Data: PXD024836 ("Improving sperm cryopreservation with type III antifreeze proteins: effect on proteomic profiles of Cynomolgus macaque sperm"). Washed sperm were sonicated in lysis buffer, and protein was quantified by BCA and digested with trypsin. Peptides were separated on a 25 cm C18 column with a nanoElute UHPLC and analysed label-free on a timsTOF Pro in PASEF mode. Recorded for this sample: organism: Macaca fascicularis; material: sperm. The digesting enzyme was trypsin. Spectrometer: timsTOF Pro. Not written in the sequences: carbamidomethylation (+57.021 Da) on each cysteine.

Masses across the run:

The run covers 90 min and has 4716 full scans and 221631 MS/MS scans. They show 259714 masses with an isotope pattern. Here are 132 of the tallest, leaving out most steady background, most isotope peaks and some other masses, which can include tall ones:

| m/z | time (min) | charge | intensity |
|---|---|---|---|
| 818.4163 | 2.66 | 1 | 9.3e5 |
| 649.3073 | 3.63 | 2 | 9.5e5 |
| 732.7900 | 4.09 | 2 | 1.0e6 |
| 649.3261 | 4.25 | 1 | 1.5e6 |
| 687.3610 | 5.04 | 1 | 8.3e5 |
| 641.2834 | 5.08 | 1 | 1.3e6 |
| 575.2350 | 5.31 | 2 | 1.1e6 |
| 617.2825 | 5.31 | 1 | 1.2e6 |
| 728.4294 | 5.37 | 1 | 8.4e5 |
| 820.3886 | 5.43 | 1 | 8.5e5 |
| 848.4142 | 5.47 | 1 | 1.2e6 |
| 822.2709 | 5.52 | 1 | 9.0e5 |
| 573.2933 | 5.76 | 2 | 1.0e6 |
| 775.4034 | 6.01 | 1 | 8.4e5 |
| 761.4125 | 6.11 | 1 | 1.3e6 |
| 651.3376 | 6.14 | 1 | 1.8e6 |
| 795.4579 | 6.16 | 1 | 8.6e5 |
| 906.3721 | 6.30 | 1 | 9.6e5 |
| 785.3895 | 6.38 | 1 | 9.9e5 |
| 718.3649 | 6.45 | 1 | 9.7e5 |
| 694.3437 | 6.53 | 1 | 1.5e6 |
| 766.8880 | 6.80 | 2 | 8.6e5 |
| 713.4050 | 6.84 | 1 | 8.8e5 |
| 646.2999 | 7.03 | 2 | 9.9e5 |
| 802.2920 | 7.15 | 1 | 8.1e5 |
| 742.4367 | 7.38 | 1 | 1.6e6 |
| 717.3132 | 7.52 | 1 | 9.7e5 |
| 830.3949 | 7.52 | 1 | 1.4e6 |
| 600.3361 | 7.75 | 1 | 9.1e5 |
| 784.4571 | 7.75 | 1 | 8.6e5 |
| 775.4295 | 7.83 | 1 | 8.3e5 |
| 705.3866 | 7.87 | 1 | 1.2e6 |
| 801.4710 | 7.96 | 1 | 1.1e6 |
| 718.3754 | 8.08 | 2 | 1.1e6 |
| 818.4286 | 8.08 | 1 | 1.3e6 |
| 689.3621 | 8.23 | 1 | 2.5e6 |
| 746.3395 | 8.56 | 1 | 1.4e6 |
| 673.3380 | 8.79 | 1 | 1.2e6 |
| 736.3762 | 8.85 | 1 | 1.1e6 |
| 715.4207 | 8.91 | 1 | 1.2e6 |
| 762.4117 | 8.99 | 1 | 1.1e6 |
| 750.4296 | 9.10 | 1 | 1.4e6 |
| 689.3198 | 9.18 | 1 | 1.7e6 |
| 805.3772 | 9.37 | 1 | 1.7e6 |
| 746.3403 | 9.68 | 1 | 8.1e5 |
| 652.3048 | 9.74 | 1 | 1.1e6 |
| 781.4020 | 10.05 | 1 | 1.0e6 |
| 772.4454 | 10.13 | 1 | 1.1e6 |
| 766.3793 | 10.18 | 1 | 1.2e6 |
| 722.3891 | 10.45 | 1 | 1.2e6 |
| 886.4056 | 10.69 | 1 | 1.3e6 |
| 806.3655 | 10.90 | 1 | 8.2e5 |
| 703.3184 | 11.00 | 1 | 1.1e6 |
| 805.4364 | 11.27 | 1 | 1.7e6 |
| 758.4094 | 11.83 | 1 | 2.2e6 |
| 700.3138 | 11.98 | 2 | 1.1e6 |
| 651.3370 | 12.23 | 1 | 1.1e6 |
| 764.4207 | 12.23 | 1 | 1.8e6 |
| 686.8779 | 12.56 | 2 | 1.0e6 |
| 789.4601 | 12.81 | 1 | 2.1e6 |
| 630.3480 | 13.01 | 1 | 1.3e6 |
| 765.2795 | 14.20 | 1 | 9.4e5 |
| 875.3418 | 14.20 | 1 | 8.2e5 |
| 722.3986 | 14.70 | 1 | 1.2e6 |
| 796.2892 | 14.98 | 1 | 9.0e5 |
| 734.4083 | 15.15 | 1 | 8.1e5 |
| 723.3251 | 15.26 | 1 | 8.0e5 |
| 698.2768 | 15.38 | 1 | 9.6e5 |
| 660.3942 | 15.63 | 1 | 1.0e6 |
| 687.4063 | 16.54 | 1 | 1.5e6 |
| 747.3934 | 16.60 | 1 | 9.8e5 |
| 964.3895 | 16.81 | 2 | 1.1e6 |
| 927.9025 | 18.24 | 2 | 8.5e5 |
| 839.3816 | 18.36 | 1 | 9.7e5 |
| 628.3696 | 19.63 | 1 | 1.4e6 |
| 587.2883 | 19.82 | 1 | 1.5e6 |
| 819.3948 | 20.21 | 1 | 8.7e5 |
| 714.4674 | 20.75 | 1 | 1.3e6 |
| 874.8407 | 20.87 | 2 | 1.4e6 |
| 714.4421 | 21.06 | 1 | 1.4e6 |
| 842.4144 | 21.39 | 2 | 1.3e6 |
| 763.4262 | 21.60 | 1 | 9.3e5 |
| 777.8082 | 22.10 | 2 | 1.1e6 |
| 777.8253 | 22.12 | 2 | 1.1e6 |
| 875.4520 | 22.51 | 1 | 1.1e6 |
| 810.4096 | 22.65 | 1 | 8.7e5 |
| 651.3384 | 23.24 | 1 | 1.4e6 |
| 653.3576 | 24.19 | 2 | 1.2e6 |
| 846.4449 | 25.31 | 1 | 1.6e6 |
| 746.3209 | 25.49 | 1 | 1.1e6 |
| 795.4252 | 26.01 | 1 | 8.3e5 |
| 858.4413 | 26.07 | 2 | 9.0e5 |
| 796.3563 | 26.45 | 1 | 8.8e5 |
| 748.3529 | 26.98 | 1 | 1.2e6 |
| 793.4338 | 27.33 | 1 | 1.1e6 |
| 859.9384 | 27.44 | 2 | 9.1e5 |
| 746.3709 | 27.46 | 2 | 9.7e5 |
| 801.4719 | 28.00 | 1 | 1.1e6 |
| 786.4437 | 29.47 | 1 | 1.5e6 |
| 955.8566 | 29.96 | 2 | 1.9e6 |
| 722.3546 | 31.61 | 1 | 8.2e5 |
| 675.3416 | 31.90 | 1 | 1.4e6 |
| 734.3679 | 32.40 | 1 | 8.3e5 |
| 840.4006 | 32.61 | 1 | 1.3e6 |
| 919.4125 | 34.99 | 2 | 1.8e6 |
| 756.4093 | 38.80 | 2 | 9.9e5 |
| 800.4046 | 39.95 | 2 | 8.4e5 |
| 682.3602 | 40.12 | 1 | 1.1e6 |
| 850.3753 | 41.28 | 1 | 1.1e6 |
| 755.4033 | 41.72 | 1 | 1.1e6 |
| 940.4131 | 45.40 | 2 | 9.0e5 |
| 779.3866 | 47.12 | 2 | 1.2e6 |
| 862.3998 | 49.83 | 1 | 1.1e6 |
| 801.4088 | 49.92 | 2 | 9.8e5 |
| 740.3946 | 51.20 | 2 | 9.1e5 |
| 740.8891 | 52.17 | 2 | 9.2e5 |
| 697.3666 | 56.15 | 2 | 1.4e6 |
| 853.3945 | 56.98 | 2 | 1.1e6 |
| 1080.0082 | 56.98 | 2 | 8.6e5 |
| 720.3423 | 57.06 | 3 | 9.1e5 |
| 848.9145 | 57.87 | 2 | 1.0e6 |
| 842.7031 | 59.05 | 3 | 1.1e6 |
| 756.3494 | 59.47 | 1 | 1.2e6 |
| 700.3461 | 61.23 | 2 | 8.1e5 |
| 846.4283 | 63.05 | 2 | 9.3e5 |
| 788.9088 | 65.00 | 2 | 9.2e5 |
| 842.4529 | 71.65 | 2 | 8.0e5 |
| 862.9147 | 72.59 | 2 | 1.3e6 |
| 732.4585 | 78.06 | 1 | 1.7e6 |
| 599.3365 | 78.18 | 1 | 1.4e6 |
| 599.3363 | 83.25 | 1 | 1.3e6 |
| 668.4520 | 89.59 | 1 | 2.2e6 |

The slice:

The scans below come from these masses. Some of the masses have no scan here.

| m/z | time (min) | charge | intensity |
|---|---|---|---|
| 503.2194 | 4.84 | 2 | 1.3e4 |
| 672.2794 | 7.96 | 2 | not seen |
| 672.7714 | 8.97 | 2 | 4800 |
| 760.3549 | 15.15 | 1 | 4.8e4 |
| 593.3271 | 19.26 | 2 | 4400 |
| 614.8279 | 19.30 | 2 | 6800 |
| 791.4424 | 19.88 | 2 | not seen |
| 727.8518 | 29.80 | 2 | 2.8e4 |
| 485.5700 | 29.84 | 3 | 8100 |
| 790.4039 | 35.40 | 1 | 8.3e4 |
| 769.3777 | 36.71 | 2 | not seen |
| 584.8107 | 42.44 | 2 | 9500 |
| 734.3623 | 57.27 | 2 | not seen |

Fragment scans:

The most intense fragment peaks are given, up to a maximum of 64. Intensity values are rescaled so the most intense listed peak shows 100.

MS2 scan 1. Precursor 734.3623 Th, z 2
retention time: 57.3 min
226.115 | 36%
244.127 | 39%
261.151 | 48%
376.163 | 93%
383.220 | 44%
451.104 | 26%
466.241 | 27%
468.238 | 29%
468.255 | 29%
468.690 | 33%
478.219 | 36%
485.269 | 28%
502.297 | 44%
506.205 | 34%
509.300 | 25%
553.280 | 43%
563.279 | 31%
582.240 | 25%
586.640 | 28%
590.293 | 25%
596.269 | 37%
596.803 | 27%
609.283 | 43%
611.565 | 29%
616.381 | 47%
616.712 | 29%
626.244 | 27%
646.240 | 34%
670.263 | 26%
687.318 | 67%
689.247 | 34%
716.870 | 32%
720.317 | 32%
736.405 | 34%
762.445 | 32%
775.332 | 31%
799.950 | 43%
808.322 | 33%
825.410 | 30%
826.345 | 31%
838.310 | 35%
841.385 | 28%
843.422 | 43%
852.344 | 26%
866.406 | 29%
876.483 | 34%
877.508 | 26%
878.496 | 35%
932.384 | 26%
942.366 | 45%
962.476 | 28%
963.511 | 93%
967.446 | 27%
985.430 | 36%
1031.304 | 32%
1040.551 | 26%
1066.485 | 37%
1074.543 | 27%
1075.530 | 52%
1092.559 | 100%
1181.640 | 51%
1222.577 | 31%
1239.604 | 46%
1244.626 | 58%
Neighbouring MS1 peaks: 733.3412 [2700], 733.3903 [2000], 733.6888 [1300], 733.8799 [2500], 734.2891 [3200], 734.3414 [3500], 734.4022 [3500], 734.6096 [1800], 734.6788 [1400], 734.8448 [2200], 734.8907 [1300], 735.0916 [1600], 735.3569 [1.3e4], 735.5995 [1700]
Marked peaks: y2 +NK at 261.151, y4 +QI at 502.297, y6 +FI at 762.445, y7 +N at 876.483, y8 +S at 963.511, y9 +E at 1092.559, y10 +F at 1239.604, b3 +PMF at 376.163, y2-NH3 at 244.127, y4-NH3 at 485.269, y9-H2O at 1074.543, y9-NH3 at 1075.530, y10-NH3 at 1222.577, b6-NH3 at 689.247
ID: PMFESNFIQINK [almost certain]

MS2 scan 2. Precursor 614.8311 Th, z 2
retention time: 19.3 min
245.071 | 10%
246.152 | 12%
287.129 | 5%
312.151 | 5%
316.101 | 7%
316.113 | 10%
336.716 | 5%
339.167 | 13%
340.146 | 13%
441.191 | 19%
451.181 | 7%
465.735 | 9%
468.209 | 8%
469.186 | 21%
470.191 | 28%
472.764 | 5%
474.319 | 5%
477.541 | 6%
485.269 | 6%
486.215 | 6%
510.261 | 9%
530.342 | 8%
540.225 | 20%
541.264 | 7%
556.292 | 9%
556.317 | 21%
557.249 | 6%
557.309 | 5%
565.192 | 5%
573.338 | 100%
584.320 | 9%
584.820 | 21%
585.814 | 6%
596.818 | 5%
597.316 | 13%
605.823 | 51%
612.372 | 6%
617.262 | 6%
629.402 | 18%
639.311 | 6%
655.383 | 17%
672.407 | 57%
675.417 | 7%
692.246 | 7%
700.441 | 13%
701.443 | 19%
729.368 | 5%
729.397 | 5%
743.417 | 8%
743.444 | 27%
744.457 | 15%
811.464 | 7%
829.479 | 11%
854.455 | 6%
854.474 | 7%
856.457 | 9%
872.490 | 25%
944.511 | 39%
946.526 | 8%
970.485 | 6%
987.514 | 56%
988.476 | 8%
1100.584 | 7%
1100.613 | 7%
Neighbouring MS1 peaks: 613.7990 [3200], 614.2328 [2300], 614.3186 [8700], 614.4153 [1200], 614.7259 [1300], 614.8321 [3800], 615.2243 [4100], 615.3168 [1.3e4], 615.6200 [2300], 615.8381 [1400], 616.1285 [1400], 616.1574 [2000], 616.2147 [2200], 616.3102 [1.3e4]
Marked peaks: y2 +AR at 246.152, y5 +GK[Carbamyl]V at 573.338, y6 +V at 672.407, y6++ at 336.716, y7 +A at 743.444, y8 +E at 872.490, y9 +D at 987.514, y10 +L at 1100.613, b4 at 486.215, b5 +A at 557.249, y5-NH3 at 556.317, y6-NH3 at 655.383, y8-H2O at 854.474, y9-NH3 at 970.485, b3-H2O at 339.167, b3-NH3 at 340.146, b4-H2O at 468.209, b4-NH3 at 469.186, b5-NH3 at 540.225, parent-H2O++ at 605.823, DEA internal at 316.113
ID: QLDEAVGK[Carbamyl]VAR [highly likely]

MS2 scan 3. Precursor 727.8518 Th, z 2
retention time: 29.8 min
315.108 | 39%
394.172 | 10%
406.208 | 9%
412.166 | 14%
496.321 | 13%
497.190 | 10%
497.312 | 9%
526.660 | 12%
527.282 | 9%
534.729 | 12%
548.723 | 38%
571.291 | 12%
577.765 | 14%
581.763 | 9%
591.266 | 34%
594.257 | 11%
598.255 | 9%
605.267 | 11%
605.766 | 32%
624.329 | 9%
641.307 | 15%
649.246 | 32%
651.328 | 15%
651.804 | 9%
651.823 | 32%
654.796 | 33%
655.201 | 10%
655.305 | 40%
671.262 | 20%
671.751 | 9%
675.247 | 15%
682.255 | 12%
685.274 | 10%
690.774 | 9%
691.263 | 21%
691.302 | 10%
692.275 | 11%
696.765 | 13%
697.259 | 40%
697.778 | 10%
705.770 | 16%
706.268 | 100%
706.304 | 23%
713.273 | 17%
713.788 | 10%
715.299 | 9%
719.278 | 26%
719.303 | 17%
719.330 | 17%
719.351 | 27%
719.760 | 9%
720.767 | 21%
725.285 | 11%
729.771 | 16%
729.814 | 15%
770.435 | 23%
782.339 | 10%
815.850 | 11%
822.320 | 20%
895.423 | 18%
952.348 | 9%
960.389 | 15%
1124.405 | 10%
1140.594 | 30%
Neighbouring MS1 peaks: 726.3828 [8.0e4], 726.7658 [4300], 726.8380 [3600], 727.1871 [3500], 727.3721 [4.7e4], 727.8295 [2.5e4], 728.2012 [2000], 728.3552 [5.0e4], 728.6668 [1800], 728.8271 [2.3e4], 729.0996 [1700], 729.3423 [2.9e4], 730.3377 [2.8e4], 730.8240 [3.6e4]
Marked peaks: y4 at 496.321, y6 +HH at 770.435, y9 +PCL at 1140.594, b3 +PGC at 315.108, b4 +P at 412.166, b6 +CL at 685.274, b7 +H at 822.320, b9++ +HH at 548.723, b10++ +I at 605.267, b11++ +V at 654.796, parent-NH3++ at 719.351, PCLHHH internal at 782.339
ID: PGCPCLHHHIVK [almost certain]

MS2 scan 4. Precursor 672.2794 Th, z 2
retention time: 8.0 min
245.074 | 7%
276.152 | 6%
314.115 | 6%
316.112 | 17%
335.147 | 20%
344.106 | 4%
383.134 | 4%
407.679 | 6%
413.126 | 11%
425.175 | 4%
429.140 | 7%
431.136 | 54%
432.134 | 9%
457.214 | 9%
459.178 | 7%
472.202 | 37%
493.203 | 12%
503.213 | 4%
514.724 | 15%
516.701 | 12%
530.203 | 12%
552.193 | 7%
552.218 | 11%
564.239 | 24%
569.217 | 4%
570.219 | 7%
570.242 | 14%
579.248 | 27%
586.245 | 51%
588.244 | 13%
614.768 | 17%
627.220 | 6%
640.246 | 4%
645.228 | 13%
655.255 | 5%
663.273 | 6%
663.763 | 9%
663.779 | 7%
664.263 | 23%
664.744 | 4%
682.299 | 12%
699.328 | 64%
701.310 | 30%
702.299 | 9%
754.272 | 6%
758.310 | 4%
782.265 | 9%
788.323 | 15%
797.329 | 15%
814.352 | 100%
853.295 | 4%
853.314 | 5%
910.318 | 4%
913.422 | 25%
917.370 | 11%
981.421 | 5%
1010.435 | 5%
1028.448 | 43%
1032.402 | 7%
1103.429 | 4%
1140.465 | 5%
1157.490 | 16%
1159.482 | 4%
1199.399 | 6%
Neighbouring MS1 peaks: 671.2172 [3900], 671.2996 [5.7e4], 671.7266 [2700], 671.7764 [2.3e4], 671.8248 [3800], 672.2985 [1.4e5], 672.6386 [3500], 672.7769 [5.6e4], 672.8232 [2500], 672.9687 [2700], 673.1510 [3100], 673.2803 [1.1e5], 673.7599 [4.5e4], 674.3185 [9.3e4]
Marked peaks: y2 +CR at 335.147, y3 +H at 472.202, y4 +N at 586.245, y5 +L at 699.328, y6 +D at 814.352, y6++ at 407.679, y7 +V at 913.422, y7++ at 457.214, y8 +D at 1028.448, y8++ at 514.724, y9 +E at 1157.490, y9++ at 579.248, y10++ +A at 614.768, b3 +DAE at 316.112, b4 +D at 431.136, b5 +V at 530.203, b6 +D at 645.228, b7 +L at 758.310, y4-NH3 at 569.217, y5-NH3 at 682.299, y6-NH3 at 797.329, y8-H2O at 1010.435, y9-NH3 at 1140.465, y9-H2O++ at 570.242, b4-H2O at 413.126, b6-H2O at 627.220, parent-H2O++ at 663.273, parent-NH3++ at 663.763, ED internal at 245.074, parent-H2O++ isotope at 663.779
ID: DAEDVDLNHCR [almost certain]

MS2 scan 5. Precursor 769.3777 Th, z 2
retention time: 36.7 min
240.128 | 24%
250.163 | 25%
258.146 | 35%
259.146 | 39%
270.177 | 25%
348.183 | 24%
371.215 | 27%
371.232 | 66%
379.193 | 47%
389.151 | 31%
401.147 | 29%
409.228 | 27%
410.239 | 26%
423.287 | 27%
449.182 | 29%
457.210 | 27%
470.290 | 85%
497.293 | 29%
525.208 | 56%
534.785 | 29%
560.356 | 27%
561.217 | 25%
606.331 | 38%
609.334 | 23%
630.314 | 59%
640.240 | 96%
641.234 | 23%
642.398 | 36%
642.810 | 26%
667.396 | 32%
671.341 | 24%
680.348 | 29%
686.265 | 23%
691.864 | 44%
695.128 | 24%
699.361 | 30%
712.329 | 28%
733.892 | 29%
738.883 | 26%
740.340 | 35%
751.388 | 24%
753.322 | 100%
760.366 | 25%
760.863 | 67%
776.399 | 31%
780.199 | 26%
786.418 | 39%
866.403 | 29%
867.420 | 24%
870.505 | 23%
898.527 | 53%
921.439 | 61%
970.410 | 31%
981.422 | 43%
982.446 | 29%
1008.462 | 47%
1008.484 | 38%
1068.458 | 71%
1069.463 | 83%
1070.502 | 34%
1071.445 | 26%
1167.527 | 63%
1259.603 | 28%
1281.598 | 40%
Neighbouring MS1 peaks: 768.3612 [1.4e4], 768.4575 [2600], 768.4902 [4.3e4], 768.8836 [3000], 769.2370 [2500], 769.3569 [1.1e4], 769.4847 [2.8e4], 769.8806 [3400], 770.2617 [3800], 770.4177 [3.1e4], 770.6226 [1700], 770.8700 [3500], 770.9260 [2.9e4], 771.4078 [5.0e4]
Marked peaks: y4 at 525.208, y5 +D at 640.240, y6 +I at 753.322, y7 +L at 866.403, y8 +D at 981.422, y9 +S at 1068.458, y10 +V at 1167.527, b2 +KE at 258.146, b3 +I at 371.232, b4 +V at 470.290, b8 at 898.527, b2-H2O at 240.128, parent-H2O++ at 760.366, parent-NH3++ at 760.863, y9 isotope at 1069.463
ID: KEIVSDLIDSCMK [almost certain]

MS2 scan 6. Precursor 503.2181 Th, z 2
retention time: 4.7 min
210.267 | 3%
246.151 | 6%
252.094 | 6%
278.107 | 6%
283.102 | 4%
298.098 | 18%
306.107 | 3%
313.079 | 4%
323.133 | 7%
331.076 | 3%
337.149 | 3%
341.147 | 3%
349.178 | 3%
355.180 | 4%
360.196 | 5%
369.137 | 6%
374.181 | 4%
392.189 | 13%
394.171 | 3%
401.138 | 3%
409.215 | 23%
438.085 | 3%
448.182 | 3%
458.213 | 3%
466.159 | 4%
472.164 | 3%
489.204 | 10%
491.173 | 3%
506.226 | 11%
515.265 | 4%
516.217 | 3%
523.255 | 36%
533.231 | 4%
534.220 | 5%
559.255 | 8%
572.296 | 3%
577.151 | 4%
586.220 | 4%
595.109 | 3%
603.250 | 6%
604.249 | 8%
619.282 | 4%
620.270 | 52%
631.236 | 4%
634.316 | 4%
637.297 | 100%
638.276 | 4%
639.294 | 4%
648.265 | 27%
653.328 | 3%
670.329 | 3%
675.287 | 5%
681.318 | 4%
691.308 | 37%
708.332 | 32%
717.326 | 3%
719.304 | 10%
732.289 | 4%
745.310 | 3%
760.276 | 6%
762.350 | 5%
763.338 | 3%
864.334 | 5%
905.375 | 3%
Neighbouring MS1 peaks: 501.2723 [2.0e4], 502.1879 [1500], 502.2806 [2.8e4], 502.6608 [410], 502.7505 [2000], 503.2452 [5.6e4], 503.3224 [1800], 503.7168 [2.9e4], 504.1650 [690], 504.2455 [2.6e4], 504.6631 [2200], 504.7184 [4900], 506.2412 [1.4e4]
Marked peaks: y2 +AR at 246.151, y3 +Y at 409.215, y4 +N at 523.255, y5 +N at 637.297, y6 +A at 708.332, b3 +[Glu->pyro-Glu]-EDA at 298.098, b4 +A at 369.137, b7 +NNY at 760.276, y3-NH3 at 392.189, y4-NH3 at 506.226, y5-NH3 at 620.270, y6-NH3 at 691.308, y7-NH3 at 762.350, b5-NH3 at 466.159, a7 at 732.289
ID: [Glu->pyro-Glu]-EDAANNYAR [more likely than not]

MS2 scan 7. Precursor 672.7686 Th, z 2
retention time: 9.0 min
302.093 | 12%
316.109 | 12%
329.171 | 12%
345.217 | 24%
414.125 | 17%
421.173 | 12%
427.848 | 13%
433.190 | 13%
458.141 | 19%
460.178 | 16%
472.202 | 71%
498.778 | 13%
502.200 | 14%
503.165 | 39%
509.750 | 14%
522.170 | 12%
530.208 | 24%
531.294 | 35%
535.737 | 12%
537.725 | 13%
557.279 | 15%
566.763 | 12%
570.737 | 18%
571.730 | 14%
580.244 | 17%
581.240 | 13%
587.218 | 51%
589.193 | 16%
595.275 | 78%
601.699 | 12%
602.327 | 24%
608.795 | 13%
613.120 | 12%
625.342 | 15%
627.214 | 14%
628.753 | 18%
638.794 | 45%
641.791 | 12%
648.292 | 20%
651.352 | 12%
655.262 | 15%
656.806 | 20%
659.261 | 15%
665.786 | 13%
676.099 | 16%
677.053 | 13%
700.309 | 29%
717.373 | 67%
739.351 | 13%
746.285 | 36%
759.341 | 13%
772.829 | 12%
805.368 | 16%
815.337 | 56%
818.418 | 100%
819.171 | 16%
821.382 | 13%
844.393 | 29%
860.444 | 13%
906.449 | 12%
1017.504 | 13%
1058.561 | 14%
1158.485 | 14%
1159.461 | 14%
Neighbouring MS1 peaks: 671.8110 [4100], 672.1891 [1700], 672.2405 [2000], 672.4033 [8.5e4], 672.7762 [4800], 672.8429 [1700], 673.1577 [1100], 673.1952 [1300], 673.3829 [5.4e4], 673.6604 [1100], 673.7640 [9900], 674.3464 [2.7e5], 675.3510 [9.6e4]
Against scan 4, this peptide measures about 0.98 Da heavier. Recurring here: that scan's b3, b5 and y3. Shifted by that mass: that scan's y4 to 587.218, y5 to 700.309, y6 to 815.337, y9 to 1158.485.
Marked peaks: y3 +HCR at 472.202, y4 +N[Deamidated] at 587.218, y5 +L at 700.309, y6 +D at 815.337, y9 +EDV at 1158.485, b3 +DAE at 316.109, b5 +DV at 530.208, y9-H2O++ at 570.737, b6-H2O at 627.214
ID: DAEDVDLN[Deamidated]HCR [almost certain]

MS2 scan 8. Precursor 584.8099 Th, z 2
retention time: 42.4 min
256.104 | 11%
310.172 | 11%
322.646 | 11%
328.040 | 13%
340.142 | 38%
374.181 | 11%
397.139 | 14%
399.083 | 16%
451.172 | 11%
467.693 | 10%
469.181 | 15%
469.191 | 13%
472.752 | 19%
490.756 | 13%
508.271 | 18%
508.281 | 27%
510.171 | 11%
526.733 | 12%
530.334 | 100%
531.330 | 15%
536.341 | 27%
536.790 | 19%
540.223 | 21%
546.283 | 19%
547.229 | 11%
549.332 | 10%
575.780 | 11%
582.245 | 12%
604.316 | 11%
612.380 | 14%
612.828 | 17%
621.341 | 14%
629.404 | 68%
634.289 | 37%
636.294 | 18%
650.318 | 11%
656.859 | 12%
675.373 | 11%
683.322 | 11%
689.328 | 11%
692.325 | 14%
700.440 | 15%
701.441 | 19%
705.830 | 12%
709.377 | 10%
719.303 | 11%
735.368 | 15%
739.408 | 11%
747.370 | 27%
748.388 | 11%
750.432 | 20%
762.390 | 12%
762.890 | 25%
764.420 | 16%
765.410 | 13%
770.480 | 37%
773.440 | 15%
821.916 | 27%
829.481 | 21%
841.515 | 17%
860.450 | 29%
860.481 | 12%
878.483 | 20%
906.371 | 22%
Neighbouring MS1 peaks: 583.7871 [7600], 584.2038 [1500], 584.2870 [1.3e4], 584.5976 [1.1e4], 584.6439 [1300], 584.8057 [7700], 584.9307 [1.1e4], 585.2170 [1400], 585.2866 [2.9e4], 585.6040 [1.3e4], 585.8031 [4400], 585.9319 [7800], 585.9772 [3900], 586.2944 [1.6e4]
Marked peaks: y5 at 530.334, y6 +V at 629.404, y7 +A at 700.440, y8 +E at 829.481, y9++ +D at 472.752, b3 +[Gln->pyro-Glu]-QLD at 340.142, b4 +E at 469.191, b5 +A at 540.223, y6-NH3 at 612.380, b4-H2O at 451.172
ID: [Gln->pyro-Glu]-QLDEAVGKVAR [highly likely]

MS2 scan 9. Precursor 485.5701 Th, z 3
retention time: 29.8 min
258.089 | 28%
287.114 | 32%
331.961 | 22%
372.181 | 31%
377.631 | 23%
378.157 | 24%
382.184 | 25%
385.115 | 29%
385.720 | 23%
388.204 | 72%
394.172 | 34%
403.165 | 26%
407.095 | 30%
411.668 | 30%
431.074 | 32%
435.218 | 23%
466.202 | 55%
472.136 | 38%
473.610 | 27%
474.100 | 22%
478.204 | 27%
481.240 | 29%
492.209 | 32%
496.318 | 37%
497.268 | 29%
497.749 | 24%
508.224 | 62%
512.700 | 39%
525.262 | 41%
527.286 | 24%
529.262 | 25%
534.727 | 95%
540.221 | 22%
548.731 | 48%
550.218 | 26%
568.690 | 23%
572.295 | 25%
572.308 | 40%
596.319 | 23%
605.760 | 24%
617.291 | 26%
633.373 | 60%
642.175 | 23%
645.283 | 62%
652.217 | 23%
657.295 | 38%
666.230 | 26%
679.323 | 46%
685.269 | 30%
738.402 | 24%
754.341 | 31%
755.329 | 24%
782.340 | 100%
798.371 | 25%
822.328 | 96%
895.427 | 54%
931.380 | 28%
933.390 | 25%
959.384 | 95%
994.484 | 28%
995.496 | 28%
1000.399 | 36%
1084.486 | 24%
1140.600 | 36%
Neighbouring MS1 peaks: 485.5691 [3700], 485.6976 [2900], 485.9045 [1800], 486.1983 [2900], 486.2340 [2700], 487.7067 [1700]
Same neutral mass as scan 3, at another charge and at about the same time. Shared peaks include that scan's b6, b7, b9++, y4 and y9.
Marked peaks: y4 at 496.318, y5 +H at 633.373, y6++ +H at 385.720, y9 +PCL at 1140.600, y11++ +GC at 679.323, b6 at 685.269, b7 +H at 822.328, b7++ at 411.668, b8 +H at 959.384, b9++ +H at 548.731, a3 at 287.114, LHH internal at 388.204, PCLH internal at 508.224, LHHH internal at 525.262, PCLHH internal at 645.283, PCLHHH internal at 782.340
ID: PGCPCLHHHIVK [almost certain]

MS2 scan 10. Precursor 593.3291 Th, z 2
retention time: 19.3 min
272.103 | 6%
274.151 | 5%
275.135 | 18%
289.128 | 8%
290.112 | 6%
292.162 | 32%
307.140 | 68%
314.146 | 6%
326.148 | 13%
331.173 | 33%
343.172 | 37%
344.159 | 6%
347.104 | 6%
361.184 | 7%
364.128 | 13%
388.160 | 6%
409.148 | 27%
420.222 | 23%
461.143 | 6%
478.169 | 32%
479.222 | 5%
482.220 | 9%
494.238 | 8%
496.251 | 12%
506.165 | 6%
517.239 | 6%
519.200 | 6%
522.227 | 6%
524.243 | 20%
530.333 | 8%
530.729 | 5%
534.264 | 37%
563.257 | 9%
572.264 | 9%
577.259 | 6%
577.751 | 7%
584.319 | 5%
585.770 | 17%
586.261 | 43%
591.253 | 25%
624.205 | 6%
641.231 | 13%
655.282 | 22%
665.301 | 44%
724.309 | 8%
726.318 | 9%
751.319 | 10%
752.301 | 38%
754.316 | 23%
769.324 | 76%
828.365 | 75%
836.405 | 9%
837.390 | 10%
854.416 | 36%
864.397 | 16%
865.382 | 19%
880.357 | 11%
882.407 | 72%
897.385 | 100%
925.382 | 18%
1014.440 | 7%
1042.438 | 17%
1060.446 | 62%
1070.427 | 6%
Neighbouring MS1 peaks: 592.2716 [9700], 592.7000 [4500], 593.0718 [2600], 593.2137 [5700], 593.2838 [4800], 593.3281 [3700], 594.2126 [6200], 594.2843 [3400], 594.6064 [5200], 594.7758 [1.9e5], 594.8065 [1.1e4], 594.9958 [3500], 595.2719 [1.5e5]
Marked peaks: y5 at 530.333, parent-H2O++ at 584.319
ID: QLDEAVGKVAR [about even]

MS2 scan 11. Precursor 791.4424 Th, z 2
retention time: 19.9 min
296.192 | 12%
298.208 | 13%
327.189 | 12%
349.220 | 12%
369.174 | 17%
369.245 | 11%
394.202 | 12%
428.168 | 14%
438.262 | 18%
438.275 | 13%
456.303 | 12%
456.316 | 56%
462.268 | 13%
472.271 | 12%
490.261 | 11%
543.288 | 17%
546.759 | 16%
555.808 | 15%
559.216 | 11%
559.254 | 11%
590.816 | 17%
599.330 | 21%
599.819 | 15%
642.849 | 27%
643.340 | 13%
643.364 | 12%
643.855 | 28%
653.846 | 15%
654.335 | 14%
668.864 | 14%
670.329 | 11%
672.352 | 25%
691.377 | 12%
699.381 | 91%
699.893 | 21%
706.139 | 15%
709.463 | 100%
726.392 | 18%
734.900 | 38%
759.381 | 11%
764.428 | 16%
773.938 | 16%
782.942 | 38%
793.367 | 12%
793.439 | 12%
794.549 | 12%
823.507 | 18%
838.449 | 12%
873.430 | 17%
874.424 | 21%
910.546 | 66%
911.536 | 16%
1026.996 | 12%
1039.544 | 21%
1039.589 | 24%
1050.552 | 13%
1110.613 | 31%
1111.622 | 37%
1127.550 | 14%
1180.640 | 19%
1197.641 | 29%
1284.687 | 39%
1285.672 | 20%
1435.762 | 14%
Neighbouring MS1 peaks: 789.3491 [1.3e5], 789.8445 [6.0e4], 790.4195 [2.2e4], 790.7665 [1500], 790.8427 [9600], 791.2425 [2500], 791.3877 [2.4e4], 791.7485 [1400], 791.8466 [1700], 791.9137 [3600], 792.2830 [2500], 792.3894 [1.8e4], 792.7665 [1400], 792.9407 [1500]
Marked peaks: y4 at 456.316, y6 +PR at 709.463, y7 +N at 823.507, y8 +S at 910.546, y9 +E at 1039.589, y10 +A at 1110.613, y10++ at 555.808, y11 +S at 1197.641, y11++ at 599.330, y12 +S at 1284.687, y12++ at 642.849, y13++ +L at 699.381, y14++ +A at 734.900, b3 +LAL at 298.208, b5 +SS at 472.271, b7 +AE at 672.352, b8 +S at 759.381, b9 +N at 873.430, b13++ at 668.864, b14 +V at 1435.762, y11-NH3 at 1180.640, y11-NH3++ at 590.816, y14-NH3++ at 726.392, b7-H2O at 654.335, parent-NH3++ at 782.942, y10 isotope at 1111.622
ID: LALSSAESNPRPIVK [almost certain]

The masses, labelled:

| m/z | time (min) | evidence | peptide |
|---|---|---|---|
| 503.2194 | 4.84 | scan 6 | [Glu->pyro-Glu]-EDAANNYAR (uncertain) |
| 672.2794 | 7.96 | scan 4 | DAEDVDLNHCR |
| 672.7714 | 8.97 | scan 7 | DAEDVDLN[Deamidated]HCR |
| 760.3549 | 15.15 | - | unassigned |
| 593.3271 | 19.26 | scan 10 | QLDEAVGKVAR (uncertain) |
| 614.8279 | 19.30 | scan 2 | QLDEAVGK[Carbamyl]VAR |
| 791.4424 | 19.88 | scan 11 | LALSSAESNPRPIVK |
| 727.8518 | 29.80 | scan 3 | PGCPCLHHHIVK |
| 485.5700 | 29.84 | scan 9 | PGCPCLHHHIVK |
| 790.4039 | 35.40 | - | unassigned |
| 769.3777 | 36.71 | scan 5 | KEIVSDLIDSCMK |
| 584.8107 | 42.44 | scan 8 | [Gln->pyro-Glu]-QLDEAVGKVAR |
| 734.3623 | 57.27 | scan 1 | PMFESNFIQINK |